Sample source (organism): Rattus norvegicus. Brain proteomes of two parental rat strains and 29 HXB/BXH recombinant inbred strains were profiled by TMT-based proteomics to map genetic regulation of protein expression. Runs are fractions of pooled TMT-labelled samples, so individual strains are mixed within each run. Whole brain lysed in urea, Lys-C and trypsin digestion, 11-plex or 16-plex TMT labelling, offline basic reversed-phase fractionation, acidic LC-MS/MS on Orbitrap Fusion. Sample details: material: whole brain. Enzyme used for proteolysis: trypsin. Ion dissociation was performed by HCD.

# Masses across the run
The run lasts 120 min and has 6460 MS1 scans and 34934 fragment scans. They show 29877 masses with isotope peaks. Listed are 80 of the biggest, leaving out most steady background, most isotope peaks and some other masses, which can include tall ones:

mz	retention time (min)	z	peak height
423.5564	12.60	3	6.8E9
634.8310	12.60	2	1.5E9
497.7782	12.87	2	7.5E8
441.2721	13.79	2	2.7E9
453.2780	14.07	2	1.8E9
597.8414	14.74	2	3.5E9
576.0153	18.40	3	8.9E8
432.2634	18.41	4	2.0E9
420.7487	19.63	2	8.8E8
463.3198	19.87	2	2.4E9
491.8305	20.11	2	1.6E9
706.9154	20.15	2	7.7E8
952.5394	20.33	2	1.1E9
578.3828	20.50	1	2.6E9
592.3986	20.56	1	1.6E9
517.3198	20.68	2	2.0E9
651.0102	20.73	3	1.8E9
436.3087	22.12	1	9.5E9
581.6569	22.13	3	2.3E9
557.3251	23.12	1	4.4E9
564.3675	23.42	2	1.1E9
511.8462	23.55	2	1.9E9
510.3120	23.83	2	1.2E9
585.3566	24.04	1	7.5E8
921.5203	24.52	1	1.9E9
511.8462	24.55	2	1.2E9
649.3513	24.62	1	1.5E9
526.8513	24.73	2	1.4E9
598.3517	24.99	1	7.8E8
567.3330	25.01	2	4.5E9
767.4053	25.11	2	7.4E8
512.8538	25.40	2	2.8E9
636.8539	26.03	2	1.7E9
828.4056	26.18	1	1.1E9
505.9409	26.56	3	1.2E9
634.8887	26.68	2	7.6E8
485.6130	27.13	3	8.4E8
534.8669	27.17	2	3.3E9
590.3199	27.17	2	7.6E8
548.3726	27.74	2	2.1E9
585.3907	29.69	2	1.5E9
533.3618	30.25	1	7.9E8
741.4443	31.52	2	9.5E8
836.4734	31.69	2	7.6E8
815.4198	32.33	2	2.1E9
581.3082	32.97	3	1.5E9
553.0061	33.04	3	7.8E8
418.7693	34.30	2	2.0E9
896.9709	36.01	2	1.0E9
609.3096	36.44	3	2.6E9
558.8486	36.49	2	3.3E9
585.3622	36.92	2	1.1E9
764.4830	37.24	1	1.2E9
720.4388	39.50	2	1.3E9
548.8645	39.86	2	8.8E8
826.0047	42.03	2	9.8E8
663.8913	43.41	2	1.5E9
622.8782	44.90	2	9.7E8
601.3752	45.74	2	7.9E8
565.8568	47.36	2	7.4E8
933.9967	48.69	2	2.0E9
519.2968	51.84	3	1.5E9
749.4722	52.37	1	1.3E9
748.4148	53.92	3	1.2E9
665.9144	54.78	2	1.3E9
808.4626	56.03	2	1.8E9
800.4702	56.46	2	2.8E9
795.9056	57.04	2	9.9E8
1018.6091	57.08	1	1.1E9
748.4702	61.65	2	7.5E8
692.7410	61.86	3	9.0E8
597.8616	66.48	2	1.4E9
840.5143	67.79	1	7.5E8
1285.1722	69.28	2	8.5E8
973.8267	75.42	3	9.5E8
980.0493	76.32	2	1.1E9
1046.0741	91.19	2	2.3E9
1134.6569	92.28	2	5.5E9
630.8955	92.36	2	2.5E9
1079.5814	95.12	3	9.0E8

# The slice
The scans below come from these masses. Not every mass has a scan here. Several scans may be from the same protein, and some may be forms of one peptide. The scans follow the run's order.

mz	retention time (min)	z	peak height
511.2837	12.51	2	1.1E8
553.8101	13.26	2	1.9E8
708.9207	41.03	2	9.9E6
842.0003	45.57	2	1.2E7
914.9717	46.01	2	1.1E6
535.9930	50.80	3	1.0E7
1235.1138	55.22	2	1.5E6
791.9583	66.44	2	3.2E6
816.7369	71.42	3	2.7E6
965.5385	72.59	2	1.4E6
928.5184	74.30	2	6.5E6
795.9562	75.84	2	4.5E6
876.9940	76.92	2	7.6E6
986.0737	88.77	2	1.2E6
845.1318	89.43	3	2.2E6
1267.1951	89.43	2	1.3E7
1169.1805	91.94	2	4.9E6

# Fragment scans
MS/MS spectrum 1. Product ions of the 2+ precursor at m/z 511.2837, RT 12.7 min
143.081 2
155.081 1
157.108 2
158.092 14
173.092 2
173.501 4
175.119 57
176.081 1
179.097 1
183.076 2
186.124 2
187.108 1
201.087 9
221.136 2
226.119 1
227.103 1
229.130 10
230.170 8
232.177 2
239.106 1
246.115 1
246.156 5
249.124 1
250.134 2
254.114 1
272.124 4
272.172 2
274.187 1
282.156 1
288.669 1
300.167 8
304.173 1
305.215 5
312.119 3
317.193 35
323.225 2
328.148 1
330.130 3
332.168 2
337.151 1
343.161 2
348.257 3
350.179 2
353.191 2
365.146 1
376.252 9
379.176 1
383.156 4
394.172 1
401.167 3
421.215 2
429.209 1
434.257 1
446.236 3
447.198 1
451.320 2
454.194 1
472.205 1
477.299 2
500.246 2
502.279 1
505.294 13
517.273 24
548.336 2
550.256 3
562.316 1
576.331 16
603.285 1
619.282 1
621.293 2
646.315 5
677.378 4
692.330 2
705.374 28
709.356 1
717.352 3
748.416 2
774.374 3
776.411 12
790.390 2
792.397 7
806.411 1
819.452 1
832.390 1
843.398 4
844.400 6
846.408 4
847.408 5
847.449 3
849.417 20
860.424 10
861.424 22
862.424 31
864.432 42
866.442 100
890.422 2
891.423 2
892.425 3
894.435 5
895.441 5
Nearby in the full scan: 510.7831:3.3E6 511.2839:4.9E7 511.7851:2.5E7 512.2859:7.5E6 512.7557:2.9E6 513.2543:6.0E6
Leading candidate: (tmtpro)-AEAEAAR
How sure: good, 90%
From: Plectin (Plec, P30427)
Peak identities: 157.108 = y1-H2O; 158.092 = y1-NH3; 175.119 = y1; 229.130 = y2-NH3; 246.156 = y2; 250.134 = y5-H2O^2; 254.114 = internal AEA-H2O; 272.124 = internal AEA; 300.167 = y3-NH3; 305.215 = whole tag; 312.119 = internal EAE-H2O; 317.193 = y3; 330.130 = internal EAE; 343.161 = internal AEAA; 348.257 = a1; 376.252 = b1; 401.167 = internal EAEA; 429.209 = y4-NH3; 446.236 = y4; 477.299 = a2; 500.246 = y5-NH3; 502.279 = parent-H2O^2; 505.294 = b2; 517.273 = y5; 548.336 = a3; 576.331 = b3; 646.315 = y6; 677.378 = a4; 705.374 = b4; 748.416 = a5; 776.411 = b5; 819.452 = a6; 847.449 = b6

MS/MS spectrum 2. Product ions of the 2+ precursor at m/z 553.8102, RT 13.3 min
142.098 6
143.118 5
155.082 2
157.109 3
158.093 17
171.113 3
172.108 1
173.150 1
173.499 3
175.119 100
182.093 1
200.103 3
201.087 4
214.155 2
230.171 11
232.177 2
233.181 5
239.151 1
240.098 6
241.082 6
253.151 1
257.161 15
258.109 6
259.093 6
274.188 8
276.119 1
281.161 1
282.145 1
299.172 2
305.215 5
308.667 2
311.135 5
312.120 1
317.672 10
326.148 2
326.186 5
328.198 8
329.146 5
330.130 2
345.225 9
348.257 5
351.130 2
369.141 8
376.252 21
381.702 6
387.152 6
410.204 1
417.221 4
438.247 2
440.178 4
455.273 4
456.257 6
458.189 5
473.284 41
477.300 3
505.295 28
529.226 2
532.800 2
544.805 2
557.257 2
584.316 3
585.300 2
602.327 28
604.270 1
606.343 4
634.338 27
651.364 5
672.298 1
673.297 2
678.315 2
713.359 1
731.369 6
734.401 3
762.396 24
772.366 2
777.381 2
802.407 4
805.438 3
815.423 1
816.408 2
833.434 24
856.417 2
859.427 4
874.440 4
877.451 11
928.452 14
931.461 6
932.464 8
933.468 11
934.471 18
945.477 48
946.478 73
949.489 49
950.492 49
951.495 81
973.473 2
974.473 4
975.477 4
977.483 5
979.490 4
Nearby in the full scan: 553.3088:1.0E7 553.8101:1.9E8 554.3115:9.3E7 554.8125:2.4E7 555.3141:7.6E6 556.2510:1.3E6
Leading candidate: (tmtpro)-AEEQAVR
How sure: good, 95%
From: Plectin (Plec, P30427)
Peak identities: 157.109 = y1-H2O; 158.093 = y1-NH3; 175.119 = y1; 257.161 = y2-NH3; 274.188 = y2; 299.172 = internal QAV; 305.215 = whole tag; 311.135 = internal EQA-H2O; 328.198 = y3-NH3; 329.146 = internal EQA; 345.225 = y3; 348.257 = a1; 369.141 = internal EEQ-H2O; 376.252 = b1; 387.152 = internal EEQ; 455.273 = y4-H2O; 456.257 = y4-NH3; 458.189 = internal EEQA; 473.284 = y4; 477.300 = a2; 505.295 = b2; 544.805 = parent-H2O^2; 584.316 = y5-H2O; 585.300 = y5-NH3; 602.327 = y5; 606.343 = a3; 634.338 = b3; 713.359 = y6-H2O; 731.369 = y6; 734.401 = a4; 762.396 = b4; 805.438 = a5; 815.423 = b5-H2O; 816.408 = b5-NH3; 833.434 = b5

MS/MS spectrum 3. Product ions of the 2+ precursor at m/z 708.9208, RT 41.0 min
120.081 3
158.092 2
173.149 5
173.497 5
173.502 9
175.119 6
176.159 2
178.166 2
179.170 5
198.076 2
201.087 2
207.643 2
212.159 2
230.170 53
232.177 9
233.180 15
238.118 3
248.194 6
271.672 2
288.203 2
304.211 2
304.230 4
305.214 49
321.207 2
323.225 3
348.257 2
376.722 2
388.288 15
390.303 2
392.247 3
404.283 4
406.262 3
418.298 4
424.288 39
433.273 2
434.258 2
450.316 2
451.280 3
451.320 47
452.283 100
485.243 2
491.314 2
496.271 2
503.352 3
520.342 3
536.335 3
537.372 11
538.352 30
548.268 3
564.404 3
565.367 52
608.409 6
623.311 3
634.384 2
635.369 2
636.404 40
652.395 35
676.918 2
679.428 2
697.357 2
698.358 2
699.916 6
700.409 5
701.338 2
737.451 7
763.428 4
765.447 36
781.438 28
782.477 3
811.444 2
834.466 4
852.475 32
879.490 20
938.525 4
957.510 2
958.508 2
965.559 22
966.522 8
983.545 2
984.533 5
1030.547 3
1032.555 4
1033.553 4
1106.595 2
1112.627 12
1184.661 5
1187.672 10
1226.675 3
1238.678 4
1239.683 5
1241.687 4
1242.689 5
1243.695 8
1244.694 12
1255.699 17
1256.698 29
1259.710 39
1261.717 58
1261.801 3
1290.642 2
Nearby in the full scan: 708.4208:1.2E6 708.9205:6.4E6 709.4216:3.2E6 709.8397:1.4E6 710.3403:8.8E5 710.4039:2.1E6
Leading candidate: (tmtpro)-FLAENSK(tmtpro)
How sure: firm, 99%
From: VPS35 endosomal protein-sorting factor-like (Vps35l, Q5XI83)
Peak identities: 120.081 = immonium F; 201.087 = internal AE; 305.214 = whole tag; 424.288 = a1; 451.320 = y1; 452.283 = b1; 520.342 = y2-H2O; 537.372 = a2; 538.352 = y2; 565.367 = b2; 608.409 = a3; 634.384 = y3-H2O; 635.369 = y3-NH3; 636.404 = b3; 652.395 = y3; 699.916 = parent-H2O^2; 700.409 = parent-NH3^2; 737.451 = a4; 763.428 = y4-H2O; 765.447 = b4; 781.438 = y4; 834.466 = y5-H2O; 852.475 = y5; 879.490 = b5; 938.525 = a6; 965.559 = y6; 966.522 = b6

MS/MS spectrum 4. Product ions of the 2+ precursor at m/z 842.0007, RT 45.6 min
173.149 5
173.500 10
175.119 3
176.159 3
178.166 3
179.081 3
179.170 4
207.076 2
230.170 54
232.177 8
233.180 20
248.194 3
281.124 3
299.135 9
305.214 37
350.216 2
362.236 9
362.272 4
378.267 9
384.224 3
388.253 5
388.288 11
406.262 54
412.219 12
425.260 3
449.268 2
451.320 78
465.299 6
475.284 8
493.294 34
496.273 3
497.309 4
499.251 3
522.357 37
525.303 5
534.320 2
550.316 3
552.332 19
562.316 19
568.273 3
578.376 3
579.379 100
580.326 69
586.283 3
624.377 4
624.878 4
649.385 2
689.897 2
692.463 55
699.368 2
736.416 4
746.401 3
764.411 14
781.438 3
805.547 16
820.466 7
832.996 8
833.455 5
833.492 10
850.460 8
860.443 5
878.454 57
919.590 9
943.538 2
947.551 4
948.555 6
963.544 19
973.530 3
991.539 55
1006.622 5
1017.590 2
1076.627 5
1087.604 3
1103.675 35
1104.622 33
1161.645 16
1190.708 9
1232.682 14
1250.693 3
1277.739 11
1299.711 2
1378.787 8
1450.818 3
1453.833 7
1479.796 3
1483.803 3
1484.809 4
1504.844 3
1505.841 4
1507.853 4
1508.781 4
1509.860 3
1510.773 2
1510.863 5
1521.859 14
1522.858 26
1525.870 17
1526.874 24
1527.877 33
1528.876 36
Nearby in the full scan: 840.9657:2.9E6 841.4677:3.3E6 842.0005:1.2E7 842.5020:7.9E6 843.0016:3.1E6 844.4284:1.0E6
Leading candidate: (tmtpro)-TSSPSNLLGAK(tmtpro)
How sure: firm, 99%
From: P2Y purinoceptor 12 (P2ry12, Q9EPX4)
Peak identities: 281.124 = internal PSN-H2O; 299.135 = internal PSN; 305.214 = whole tag; 378.267 = a1; 406.262 = b1; 412.219 = internal PSNL; 451.320 = y1; 465.299 = a2; 475.284 = b2-H2O; 493.294 = b2; 522.357 = y2; 525.303 = internal PSNLL; 562.316 = b3-H2O; 579.379 = y3; 580.326 = b3; 692.463 = y4; 736.416 = a5; 746.401 = b5-H2O; 764.411 = b5; 805.547 = y5; 832.996 = parent-H2O^2; 833.492 = parent-NH3^2; 850.460 = a6; 860.443 = b6-H2O; 878.454 = b6; 919.590 = y6; 963.544 = a7; 973.530 = b7-H2O; 991.539 = b7; 1006.622 = y7; 1076.627 = a8; 1087.604 = b8-NH3; 1103.675 = y8; 1104.622 = b8; 1161.645 = b9; 1190.708 = y9; 1232.682 = b10; 1277.739 = y10

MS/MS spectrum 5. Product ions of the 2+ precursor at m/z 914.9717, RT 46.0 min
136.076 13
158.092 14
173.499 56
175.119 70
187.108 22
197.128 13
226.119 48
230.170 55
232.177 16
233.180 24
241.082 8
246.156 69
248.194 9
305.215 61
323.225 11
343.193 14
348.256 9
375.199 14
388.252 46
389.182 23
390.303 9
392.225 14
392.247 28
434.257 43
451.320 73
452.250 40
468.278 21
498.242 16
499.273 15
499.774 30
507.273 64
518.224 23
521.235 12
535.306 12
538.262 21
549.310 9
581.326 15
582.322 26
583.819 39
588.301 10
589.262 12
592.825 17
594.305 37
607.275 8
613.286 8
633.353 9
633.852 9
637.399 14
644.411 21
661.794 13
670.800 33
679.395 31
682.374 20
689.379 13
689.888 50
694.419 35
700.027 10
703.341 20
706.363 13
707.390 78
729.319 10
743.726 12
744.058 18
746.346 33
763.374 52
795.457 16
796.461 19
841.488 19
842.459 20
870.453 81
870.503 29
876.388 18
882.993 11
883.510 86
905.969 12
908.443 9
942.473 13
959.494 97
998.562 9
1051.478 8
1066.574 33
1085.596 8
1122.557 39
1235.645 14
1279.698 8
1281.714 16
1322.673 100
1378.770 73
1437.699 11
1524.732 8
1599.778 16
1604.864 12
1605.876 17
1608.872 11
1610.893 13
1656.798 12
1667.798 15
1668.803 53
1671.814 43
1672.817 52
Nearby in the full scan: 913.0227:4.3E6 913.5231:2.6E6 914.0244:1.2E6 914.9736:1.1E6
Leading candidate: (tmtpro)-SDSLYPVPQYEAR
How sure: firm, 99%
From: Adaptor related protein complex 5 subunit zeta 1 (AABR07035428.2, A0ABK0LWU2)
Peak identities: 136.076 = immonium Y; 158.092 = y1-NH3; 175.119 = y1; 246.156 = y2; 305.215 = whole tag; 375.199 = y3; 389.182 = internal PQY; 392.247 = b1; 507.273 = b2; 518.224 = internal PQYE; 521.235 = y4-NH3; 538.262 = y4; 589.262 = internal PQYEA; 594.305 = b3; 679.395 = a4; 689.379 = b4-H2O; 707.390 = b4; 746.346 = y6-NH3; 763.374 = y6; 842.459 = a5; 870.453 = b5; 905.969 = parent-H2O^2; 942.473 = y8-NH3; 959.494 = y8; 1066.574 = b7; 1122.557 = y9; 1235.645 = y10; 1322.673 = y11; 1437.699 = y12

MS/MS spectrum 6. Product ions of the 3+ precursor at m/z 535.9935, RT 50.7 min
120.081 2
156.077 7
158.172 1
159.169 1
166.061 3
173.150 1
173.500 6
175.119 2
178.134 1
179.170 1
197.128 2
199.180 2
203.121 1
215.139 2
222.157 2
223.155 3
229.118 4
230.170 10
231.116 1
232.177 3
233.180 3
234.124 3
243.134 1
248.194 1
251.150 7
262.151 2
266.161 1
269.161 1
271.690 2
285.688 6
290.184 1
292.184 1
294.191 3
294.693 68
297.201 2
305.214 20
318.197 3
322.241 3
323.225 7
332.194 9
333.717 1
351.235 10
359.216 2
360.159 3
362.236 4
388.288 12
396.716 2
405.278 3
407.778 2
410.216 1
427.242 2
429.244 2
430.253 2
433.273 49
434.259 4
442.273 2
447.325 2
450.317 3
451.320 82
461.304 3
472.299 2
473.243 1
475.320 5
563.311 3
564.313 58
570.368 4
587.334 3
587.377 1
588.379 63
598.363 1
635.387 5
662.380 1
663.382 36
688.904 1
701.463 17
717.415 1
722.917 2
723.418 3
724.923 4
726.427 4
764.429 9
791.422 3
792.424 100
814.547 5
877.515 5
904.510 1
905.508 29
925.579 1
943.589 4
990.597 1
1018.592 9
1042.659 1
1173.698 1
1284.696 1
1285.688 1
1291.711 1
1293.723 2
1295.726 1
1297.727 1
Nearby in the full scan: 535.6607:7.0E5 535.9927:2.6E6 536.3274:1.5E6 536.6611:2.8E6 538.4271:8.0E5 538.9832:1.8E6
Leading candidate: (tmtpro)-QMVEILHK(tmtpro)
How sure: firm, 99%
From: Glutaredoxin-3 (Glrx3, Q9JLZ1)
Peak identities: 203.121 = internal MV-CO; 215.139 = internal EI-CO; 223.155 = internal LH-CO; 229.118 = internal VE; 231.116 = internal MV; 243.134 = internal EI; 251.150 = internal LH; 294.693 = y2^2; 305.214 = whole tag; 351.235 = y3^2; 360.159 = internal MVE; 405.278 = a1; 407.778 = y4^2; 433.273 = b1; 451.320 = y1; 472.299 = y5^2; 473.243 = internal MVEI; 564.313 = b2; 570.368 = y2-H2O; 588.379 = y2; 635.387 = a3; 663.382 = b3; 701.463 = y3; 764.429 = a4; 792.424 = b4; 814.547 = y4; 877.515 = a5; 905.508 = b5; 925.579 = y5-H2O; 943.589 = y5; 990.597 = a6; 1018.592 = b6; 1042.659 = y6; 1173.698 = y7

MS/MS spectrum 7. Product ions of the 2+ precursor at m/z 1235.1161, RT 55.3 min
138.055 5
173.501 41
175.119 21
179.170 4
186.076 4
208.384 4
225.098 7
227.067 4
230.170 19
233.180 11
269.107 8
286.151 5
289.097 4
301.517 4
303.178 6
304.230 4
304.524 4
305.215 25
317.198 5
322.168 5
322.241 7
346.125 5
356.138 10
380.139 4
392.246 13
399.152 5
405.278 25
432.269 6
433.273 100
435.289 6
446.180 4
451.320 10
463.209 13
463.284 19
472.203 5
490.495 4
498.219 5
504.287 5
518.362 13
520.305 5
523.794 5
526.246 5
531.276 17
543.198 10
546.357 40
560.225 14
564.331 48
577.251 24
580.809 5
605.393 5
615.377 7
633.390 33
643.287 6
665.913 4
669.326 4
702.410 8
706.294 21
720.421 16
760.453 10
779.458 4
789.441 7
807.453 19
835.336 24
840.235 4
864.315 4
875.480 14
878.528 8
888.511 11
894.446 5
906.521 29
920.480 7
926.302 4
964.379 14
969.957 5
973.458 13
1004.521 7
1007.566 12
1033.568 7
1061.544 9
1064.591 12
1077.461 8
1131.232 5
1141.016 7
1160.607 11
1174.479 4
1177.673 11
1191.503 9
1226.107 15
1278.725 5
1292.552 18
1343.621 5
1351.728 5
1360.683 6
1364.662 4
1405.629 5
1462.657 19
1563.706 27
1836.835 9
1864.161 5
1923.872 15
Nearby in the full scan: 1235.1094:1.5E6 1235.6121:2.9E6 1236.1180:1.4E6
Leading candidate: (tmtpro)-QLSSSVTGLTNIEEENC(cam)QR
How sure: firm, 99%
From: IQ motif containing GTPase activating protein 1 (Iqgap1, A0A8I6AJK7)
Peak identities: 175.119 = y1; 286.151 = y2-NH3; 289.097 = internal C(cam)Q; 303.178 = y2; 305.215 = whole tag; 405.278 = a1; 433.273 = b1; 446.180 = y3-NH3; 463.209 = y3; 518.362 = a2; 546.357 = b2; 560.225 = y4-NH3; 577.251 = y4; 605.393 = a3; 615.377 = b3-H2O; 633.390 = b3; 702.410 = b4-H2O; 706.294 = y5; 720.421 = b4; 779.458 = a5; 789.441 = b5-H2O; 807.453 = b5; 835.336 = y6; 878.528 = a6; 888.511 = b6-H2O; 906.521 = b6; 964.379 = y7; 1007.566 = b7; 1064.591 = b8; 1077.461 = y8; 1174.479 = y9-NH3; 1177.673 = b9; 1191.503 = y9; 1226.107 = parent-H2O^2; 1278.725 = b10; 1292.552 = y10; 1405.629 = y11; 1462.657 = y12; 1563.706 = y13; 1836.835 = y16; 1923.872 = y17

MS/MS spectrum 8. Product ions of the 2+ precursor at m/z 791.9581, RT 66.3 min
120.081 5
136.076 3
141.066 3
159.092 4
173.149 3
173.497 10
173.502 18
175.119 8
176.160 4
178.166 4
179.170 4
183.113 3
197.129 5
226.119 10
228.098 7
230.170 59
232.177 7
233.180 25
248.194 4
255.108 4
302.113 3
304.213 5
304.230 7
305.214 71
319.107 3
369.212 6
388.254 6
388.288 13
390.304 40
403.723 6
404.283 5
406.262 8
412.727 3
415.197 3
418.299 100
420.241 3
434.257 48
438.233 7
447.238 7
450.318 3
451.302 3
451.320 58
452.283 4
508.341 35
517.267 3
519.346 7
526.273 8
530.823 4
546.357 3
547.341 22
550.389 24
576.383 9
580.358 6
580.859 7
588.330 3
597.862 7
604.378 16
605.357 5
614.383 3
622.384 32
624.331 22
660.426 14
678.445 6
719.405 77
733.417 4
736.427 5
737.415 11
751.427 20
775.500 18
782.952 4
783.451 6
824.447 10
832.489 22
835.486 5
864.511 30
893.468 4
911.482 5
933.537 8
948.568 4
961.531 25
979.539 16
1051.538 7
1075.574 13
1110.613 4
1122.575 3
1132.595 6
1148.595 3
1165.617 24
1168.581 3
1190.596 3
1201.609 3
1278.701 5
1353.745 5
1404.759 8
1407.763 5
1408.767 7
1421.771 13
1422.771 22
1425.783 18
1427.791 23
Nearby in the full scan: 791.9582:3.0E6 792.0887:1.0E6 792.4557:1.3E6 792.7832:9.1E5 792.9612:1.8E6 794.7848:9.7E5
Leading candidate: (tmtpro)-LWDLENGK(tmtpro)
How sure: firm, 99%
From: Superkiller complex protein 8 (Skic8, Q4V7A0)
Peak identities: 159.092 = immonium W; 302.113 = internal WD; 305.214 = whole tag; 390.304 = a1; 415.197 = internal WDL; 418.299 = b1; 451.320 = y1; 508.341 = y2; 576.383 = a2; 604.378 = b2; 605.357 = y3-NH3; 622.384 = y3; 719.405 = b3; 733.417 = y4-H2O; 751.427 = y4; 782.952 = parent-H2O^2; 783.451 = parent-NH3^2; 832.489 = b4; 864.511 = y5; 933.537 = a5; 961.531 = b5; 979.539 = y6; 1075.574 = b6; 1132.595 = b7; 1148.595 = y7-NH3; 1165.617 = y7

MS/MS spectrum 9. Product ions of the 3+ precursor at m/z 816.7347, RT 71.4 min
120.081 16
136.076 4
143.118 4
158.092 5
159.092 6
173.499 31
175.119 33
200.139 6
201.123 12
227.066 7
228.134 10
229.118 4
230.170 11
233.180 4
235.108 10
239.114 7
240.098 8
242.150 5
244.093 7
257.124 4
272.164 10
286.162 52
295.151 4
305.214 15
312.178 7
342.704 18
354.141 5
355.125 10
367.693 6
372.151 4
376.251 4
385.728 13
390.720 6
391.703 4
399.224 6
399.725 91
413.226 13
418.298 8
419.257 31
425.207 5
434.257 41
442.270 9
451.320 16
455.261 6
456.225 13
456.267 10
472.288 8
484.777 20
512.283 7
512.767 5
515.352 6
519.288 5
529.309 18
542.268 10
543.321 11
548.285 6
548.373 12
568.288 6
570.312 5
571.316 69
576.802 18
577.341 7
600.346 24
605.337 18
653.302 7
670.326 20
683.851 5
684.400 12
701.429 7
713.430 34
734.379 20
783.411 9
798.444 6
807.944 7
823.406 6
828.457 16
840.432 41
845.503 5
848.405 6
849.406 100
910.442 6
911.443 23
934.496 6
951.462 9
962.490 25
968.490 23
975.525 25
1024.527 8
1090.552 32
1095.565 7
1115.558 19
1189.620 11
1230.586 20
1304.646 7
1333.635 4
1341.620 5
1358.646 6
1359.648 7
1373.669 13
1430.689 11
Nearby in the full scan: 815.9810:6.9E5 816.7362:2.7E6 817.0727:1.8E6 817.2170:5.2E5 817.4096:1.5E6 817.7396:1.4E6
Leading candidate: (tmtpro)-NWEDLQQDFQGIQETHR
How sure: firm, 99%
From: Transmembrane protein 120A (Tmem120a, Q5HZE2)
Peak identities: 120.081 = immonium F; 158.092 = y1-NH3; 159.092 = immonium W; 175.119 = y1; 295.151 = y2-NH3; 305.214 = whole tag; 312.178 = y2; 372.151 = internal QQD; 413.226 = y3; 419.257 = b1; 542.268 = y4; 577.341 = a2; 605.337 = b2; 653.302 = y5-NH3; 670.326 = y5; 734.379 = b3; 783.411 = y6; 823.406 = y7-NH3; 840.432 = y7; 849.406 = b4; 934.496 = a5; 951.462 = y8-NH3; 962.490 = b5; 968.490 = y8; 1090.552 = b6; 1115.558 = y9; 1230.586 = y10; 1333.635 = b8; 1341.620 = y11-NH3; 1358.646 = y11; 1359.648 = y11 13C

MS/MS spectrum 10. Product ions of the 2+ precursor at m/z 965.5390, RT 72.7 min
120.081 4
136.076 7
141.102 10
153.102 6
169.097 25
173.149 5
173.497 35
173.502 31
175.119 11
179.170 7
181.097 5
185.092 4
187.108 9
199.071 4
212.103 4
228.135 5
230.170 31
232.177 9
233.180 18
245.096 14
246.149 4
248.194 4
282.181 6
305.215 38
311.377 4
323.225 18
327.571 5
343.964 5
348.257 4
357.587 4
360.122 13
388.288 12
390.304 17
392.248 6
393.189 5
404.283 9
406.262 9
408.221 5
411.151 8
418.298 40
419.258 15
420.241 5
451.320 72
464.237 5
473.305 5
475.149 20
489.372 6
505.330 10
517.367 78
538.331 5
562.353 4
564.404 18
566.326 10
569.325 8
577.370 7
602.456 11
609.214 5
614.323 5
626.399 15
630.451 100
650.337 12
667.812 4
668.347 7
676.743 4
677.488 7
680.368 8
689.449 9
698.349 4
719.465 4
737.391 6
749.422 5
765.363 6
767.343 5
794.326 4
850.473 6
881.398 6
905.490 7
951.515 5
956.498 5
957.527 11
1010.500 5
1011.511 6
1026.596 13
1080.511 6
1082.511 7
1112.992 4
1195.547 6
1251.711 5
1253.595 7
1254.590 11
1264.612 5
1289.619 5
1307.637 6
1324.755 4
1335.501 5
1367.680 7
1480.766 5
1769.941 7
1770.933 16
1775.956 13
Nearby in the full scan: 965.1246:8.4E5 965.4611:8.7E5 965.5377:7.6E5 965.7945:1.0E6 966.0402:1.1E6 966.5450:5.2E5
Leading candidate: (tmtpro)-NFNGLC(cam)ENLLK(tmtpro)
How sure: good, 90%
From: C2 calcium-dependent domain containing 5 (C2cd5, A0ABK0LND7)
Peak identities: 120.081 = immonium F; 305.215 = whole tag; 419.258 = b1; 451.320 = y1; 538.331 = a2; 564.404 = y2; 566.326 = b2; 677.488 = y3; 680.368 = b3; 737.391 = b4; 850.473 = b5; 1010.500 = b6; 1253.595 = b8
Probably mixed in: (tmtpro)-TVGIDDLTGEPLIQR (2+), giving 175.119 = y1; 505.330 = b2; 562.353 = b3; 626.399 = y5; 905.490 = b6; 1026.596 = y9

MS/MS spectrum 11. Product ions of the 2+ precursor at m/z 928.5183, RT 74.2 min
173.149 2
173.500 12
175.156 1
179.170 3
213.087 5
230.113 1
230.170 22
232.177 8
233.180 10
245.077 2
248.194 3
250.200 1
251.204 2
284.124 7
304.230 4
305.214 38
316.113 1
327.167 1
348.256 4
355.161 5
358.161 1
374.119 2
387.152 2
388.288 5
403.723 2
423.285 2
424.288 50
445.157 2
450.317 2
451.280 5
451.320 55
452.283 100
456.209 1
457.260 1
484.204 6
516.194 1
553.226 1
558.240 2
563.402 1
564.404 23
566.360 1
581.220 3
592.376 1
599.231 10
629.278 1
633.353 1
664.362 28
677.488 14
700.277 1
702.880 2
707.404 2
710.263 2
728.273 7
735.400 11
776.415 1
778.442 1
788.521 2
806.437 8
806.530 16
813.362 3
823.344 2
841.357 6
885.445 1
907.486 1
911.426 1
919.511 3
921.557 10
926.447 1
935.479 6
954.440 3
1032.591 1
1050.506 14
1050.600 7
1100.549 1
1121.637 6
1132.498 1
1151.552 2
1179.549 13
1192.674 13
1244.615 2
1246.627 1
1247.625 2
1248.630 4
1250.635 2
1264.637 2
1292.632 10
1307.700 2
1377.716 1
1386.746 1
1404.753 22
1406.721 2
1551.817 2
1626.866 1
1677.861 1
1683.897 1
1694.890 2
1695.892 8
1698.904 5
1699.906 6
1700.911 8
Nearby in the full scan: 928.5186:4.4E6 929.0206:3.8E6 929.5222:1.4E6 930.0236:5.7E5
Leading candidate: (tmtpro)-FPDAAEDELLK(tmtpro)
How sure: firm, 99%
From: IQ motif containing GTPase activating protein 1 (Iqgap1, A0A8I6AJK7)
Peak identities: 213.087 = internal PD; 245.077 = internal ED; 284.124 = internal PDA; 305.214 = whole tag; 316.113 = internal AED; 355.161 = internal PDAA; 358.161 = internal DEL; 374.119 = internal EDE; 387.152 = internal DAAE; 424.288 = a1; 445.157 = internal AEDE; 451.320 = y1; 452.283 = b1; 484.204 = internal PDAAE; 564.404 = y2; 599.231 = internal PDAAED; 664.362 = b3; 677.488 = y3; 702.880 = y10^2; 707.404 = a4; 735.400 = b4; 778.442 = a5; 788.521 = y4-H2O; 806.437 = b5; 806.530 = y4; 907.486 = a6; 919.511 = parent-H2O^2; 921.557 = y5; 935.479 = b6; 1032.591 = y6-H2O; 1050.506 = b7; 1050.600 = y6; 1121.637 = y7; 1151.552 = a8; 1179.549 = b8; 1192.674 = y8; 1264.637 = a9; 1292.632 = b9; 1307.700 = y9; 1386.746 = y10-H2O; 1404.753 = y10

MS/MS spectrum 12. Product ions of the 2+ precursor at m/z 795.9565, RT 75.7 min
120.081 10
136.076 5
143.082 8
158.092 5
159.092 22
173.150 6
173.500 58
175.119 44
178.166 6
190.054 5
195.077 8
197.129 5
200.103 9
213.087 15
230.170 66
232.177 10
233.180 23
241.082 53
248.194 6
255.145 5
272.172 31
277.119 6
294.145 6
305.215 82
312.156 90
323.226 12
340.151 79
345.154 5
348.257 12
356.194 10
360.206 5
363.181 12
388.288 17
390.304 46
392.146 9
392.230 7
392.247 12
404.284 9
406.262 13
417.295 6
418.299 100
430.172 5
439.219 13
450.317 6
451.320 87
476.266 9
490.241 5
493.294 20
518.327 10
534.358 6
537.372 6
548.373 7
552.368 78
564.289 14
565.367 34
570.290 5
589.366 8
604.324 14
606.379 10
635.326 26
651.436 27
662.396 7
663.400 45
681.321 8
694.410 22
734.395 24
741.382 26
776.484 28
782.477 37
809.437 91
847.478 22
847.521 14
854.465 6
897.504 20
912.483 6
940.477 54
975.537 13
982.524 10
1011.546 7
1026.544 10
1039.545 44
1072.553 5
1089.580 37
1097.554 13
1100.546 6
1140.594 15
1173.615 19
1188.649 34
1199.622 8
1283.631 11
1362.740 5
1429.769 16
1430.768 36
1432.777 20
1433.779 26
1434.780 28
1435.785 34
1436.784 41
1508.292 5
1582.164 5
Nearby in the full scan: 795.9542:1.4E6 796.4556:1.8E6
Leading candidate: (tmtpro)-LFEDMVTK(tmtpro)
How sure: firm, 99%
From: F-box protein 41 (Fbxo41, A0A0G2K9A9)
Peak identities: 120.081 = immonium F; 305.215 = whole tag; 390.304 = a1; 392.146 = internal FED; 418.299 = b1; 451.320 = y1; 534.358 = y2-H2O; 537.372 = a2; 552.368 = y2; 565.367 = b2; 651.436 = y3; 694.410 = b3; 782.477 = y4; 809.437 = b4; 897.504 = y5; 912.483 = a5; 940.477 = b5; 1011.546 = a6; 1026.544 = y6; 1039.545 = b6; 1140.594 = b7; 1173.615 = y7

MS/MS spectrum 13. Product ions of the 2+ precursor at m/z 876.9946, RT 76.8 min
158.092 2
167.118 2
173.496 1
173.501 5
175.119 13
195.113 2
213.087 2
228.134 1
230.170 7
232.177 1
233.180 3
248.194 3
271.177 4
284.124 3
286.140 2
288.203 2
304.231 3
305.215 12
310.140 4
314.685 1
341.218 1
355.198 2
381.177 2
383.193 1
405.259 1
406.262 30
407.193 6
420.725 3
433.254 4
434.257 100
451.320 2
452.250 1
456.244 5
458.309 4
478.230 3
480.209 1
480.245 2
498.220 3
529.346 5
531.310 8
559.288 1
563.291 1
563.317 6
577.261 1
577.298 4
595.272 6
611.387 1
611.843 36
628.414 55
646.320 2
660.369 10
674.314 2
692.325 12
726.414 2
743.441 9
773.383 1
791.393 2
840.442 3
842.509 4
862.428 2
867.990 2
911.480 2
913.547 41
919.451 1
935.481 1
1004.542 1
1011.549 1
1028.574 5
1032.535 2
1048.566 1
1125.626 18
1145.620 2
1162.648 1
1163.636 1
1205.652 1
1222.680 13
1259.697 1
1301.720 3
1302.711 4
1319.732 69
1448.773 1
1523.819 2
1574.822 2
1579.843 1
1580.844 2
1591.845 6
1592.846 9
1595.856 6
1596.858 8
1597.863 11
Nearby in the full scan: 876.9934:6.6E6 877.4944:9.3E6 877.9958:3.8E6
Leading candidate: (tmtpro)-EPPPDAVDVAGLLR
How sure: firm, 99%
From: Malonyl-CoA-acyl carrier protein transacylase (Mcat, D3ZPF2)
Peak identities: 158.092 = y1-NH3; 167.118 = internal PP-CO; 175.119 = y1; 195.113 = internal PP; 213.087 = internal PD; 228.134 = internal VAG; 271.177 = y2-NH3; 284.124 = internal PDA; 286.140 = internal DAV; 288.203 = y2; 305.215 = whole tag; 310.140 = internal PPD; 341.218 = internal VAGL; 381.177 = internal PPDA; 383.193 = internal PDAV; 406.262 = a1; 407.193 = internal PPPD; 434.257 = b1; 458.309 = y4; 478.230 = internal PPPDA; 480.245 = internal PPDAV; 498.220 = internal PDAVD; 529.346 = y5; 531.310 = b2; 563.317 = y11^2; 577.298 = internal PPPDAV; 595.272 = internal PPDAVD; 611.387 = y6-NH3; 611.843 = y12^2; 628.414 = y6; 660.369 = y13^2; 726.414 = y7-NH3; 743.441 = y7; 840.442 = b5; 842.509 = y8; 867.990 = parent-H2O^2; 911.480 = b6; 913.547 = y9; 1011.549 = y10-NH3; 1028.574 = y10; 1125.626 = y11; 1205.652 = y12-NH3; 1222.680 = y12; 1301.720 = y13-H2O; 1302.711 = y13-NH3; 1319.732 = y13

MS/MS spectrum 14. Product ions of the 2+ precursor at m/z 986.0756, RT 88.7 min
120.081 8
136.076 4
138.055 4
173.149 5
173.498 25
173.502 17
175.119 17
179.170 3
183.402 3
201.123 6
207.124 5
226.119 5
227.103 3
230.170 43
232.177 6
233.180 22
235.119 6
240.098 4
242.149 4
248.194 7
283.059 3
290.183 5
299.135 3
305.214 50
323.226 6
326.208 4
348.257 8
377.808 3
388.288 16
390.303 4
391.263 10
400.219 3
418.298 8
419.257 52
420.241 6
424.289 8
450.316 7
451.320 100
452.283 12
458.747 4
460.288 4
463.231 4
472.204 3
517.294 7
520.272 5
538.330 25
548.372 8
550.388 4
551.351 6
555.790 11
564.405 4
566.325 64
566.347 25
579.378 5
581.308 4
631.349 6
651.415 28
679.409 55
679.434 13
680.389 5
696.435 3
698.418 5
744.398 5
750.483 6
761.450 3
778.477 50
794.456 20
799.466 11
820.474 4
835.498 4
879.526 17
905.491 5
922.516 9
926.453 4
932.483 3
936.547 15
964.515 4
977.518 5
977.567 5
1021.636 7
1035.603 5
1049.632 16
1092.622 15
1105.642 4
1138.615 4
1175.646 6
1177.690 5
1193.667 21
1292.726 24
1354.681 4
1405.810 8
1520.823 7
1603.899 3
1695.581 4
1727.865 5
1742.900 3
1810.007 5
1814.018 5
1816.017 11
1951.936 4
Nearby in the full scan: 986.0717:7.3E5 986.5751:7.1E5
Leading candidate: (tmtpro)-NFIVTGLQDIDK(tmtpro)
How sure: firm, 99%
From: Mediator of RNA polymerase II transcription subunit 10 (Med10, D4A7K6)
Peak identities: 120.081 = immonium F; 201.123 = internal VT; 242.149 = internal LQ; 305.214 = whole tag; 391.263 = a1; 400.219 = internal TGLQ; 419.257 = b1; 451.320 = y1; 472.204 = internal QDID; 538.330 = a2; 566.325 = b2; 566.347 = y2; 651.415 = a3; 679.409 = b3; 679.434 = y3; 750.483 = a4; 761.450 = b4-NH3; 778.477 = b4; 794.456 = y4; 879.526 = b5; 905.491 = y5-NH3; 922.516 = y5; 936.547 = b6; 977.567 = parent-NH3^2; 1021.636 = a7; 1035.603 = y6; 1049.632 = b7; 1092.622 = y7; 1177.690 = b8; 1193.667 = y8; 1292.726 = b9; 1405.810 = b10; 1520.823 = b11

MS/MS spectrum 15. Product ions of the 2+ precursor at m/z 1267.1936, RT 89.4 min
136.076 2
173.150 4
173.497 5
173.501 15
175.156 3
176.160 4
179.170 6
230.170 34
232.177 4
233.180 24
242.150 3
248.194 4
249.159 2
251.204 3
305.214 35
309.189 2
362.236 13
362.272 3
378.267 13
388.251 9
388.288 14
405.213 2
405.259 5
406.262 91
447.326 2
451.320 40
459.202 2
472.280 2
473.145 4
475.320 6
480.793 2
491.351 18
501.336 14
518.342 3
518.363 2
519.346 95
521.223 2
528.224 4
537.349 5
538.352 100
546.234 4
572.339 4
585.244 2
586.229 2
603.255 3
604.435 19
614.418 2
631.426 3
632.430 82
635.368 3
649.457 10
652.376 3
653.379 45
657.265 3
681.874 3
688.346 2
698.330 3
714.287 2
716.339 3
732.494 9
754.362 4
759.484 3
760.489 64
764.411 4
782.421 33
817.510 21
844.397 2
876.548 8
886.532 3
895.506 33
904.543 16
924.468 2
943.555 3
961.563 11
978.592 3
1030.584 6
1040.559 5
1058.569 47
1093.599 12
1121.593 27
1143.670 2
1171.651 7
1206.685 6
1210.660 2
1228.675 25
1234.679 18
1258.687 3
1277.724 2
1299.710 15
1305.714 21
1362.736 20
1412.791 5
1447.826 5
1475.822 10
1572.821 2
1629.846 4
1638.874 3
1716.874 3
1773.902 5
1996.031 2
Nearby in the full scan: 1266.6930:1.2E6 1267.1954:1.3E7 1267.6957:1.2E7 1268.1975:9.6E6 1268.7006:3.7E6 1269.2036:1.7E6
Leading candidate: (tmtpro)-TLLQGSGC(cam)LAGIYLEDSK(tmtpro)
How sure: firm, 99%
From: Plectin (Plec, P30427)
Peak identities: 136.076 = immonium Y; 242.150 = internal LQ; 305.214 = whole tag; 378.267 = a1; 405.213 = internal AGIY; 406.262 = b1; 451.320 = y1; 491.351 = a2; 501.336 = b2-H2O; 519.346 = b2; 521.223 = internal YLED; 538.352 = y2; 604.435 = a3; 614.418 = b3-H2O; 632.430 = b3; 635.368 = y3-H2O; 653.379 = y3; 732.494 = a4; 760.489 = b4; 764.411 = y4-H2O; 782.421 = y4; 817.510 = b5; 876.548 = a6; 886.532 = b6-H2O; 895.506 = y5; 904.543 = b6; 943.555 = b7-H2O; 961.563 = b7; 1040.559 = y6-H2O; 1058.569 = y6; 1093.599 = a8; 1121.593 = b8; 1171.651 = y7; 1206.685 = a9; 1210.660 = y8-H2O; 1228.675 = y8; 1234.679 = b9; 1258.687 = parent-NH3^2; 1277.724 = a10; 1299.710 = y9; 1305.714 = b10; 1362.736 = b11; 1412.791 = y10; 1447.826 = a12; 1475.822 = b12; 1572.821 = y11; 1629.846 = y12; 1638.874 = b13; 1716.874 = y13; 1773.902 = y14; 1996.031 = b16

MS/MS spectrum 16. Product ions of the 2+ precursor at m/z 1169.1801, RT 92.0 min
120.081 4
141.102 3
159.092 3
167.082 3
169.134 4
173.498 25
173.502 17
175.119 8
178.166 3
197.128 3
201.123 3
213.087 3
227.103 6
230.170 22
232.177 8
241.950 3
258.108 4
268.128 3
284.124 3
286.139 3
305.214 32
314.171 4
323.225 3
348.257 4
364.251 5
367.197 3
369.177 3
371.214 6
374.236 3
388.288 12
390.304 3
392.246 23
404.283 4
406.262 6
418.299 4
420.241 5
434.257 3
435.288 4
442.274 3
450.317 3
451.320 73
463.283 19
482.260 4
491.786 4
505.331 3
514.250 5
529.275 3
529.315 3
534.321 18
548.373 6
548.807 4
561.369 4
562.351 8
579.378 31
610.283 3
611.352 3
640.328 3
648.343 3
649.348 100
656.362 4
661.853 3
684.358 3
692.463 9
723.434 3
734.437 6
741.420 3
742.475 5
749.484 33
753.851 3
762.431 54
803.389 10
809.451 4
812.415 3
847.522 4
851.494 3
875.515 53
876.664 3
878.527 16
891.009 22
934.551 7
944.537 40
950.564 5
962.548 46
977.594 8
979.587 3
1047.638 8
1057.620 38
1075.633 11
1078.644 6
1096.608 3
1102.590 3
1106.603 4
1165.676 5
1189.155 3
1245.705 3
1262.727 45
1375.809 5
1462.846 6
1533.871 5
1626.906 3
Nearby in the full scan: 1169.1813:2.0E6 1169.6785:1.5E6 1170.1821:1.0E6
Leading candidate: (tmtpro)-SAADLLSLPSTVEGLQK(tmtpro)
How sure: firm, 99%
From: EF-hand calcium binding domain 14 (Efcab14, A0A8I5ZLM3)
Peak identities: 201.123 = internal LS; 258.108 = internal AAD; 268.128 = internal PST-H2O; 286.139 = internal PST; 305.214 = whole tag; 364.251 = a1; 392.246 = b1; 435.288 = a2; 451.320 = y1; 463.283 = b2; 514.250 = internal PSTVE; 534.321 = b3; 561.369 = y2-H2O; 562.351 = y2-NH3; 579.378 = y2; 649.348 = b4; 692.463 = y3; 734.437 = a5; 749.484 = y4; 762.431 = b5; 847.522 = a6; 875.515 = b6; 878.527 = y5; 934.551 = a7; 944.537 = b7-H2O; 962.548 = b7; 977.594 = y6; 1047.638 = a8; 1057.620 = b8-H2O; 1075.633 = b8; 1078.644 = y7; 1165.676 = y8; 1245.705 = y9-NH3; 1262.727 = y9; 1375.809 = y10; 1462.846 = y11

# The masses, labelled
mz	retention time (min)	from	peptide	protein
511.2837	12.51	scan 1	(tmtpro)-AEAEAAR	Plec
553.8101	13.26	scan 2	(tmtpro)-AEEQAVR	Plec
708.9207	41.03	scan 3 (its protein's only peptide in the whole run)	(tmtpro)-FLAENSK(tmtpro)	Vps35l (rests on one peptide)
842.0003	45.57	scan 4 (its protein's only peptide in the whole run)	(tmtpro)-TSSPSNLLGAK(tmtpro)	P2ry12 (rests on one peptide)
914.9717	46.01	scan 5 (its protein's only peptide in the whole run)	(tmtpro)-SDSLYPVPQYEAR	Adaptor related protein complex 5 subunit zeta 1 (A0ABK0LWU2) (rests on one peptide)
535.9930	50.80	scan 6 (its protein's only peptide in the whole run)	(tmtpro)-QMVEILHK(tmtpro)	Glrx3 (rests on one peptide)
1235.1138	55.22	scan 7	(tmtpro)-QLSSSVTGLTNIEEENC(cam)QR	Iqgap1
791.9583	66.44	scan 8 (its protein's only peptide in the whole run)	(tmtpro)-LWDLENGK(tmtpro)	Skic8 (rests on one peptide)
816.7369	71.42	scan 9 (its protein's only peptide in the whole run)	(tmtpro)-NWEDLQQDFQGIQETHR	Tmem120a (rests on one peptide)
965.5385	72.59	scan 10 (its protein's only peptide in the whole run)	(tmtpro)-NFNGLC(cam)ENLLK(tmtpro)	C2cd5 (rests on one peptide)
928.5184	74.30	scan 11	(tmtpro)-FPDAAEDELLK(tmtpro)	Iqgap1
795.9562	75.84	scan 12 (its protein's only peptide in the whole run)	(tmtpro)-LFEDMVTK(tmtpro)	Fbxo41 (rests on one peptide)
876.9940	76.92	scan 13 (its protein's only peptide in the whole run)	(tmtpro)-EPPPDAVDVAGLLR	Mcat (rests on one peptide)
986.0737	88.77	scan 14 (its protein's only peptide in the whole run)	(tmtpro)-NFIVTGLQDIDK(tmtpro)	Med10 (rests on one peptide)
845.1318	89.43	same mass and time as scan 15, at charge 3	(tmtpro)-TLLQGSGC(cam)LAGIYLEDSK(tmtpro)	Plec
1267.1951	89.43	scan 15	(tmtpro)-TLLQGSGC(cam)LAGIYLEDSK(tmtpro)	Plec
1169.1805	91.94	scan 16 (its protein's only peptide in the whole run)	(tmtpro)-SAADLLSLPSTVEGLQK(tmtpro)	Efcab14 (rests on one peptide)

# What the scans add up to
- Scans 1, 2 and 15: 3 peptides of Plectin (Plec, P30427). These scans cover residues 1663-1669, 1819-1825 and 3489-3506 of its 4687 residues.
- Scans 7 and 11: 2 peptides of IQ motif containing GTPase activating protein 1 (Iqgap1, A0A8I6AJK7). These scans cover residues 597-615 and 1294-1304 of its 1776 residues.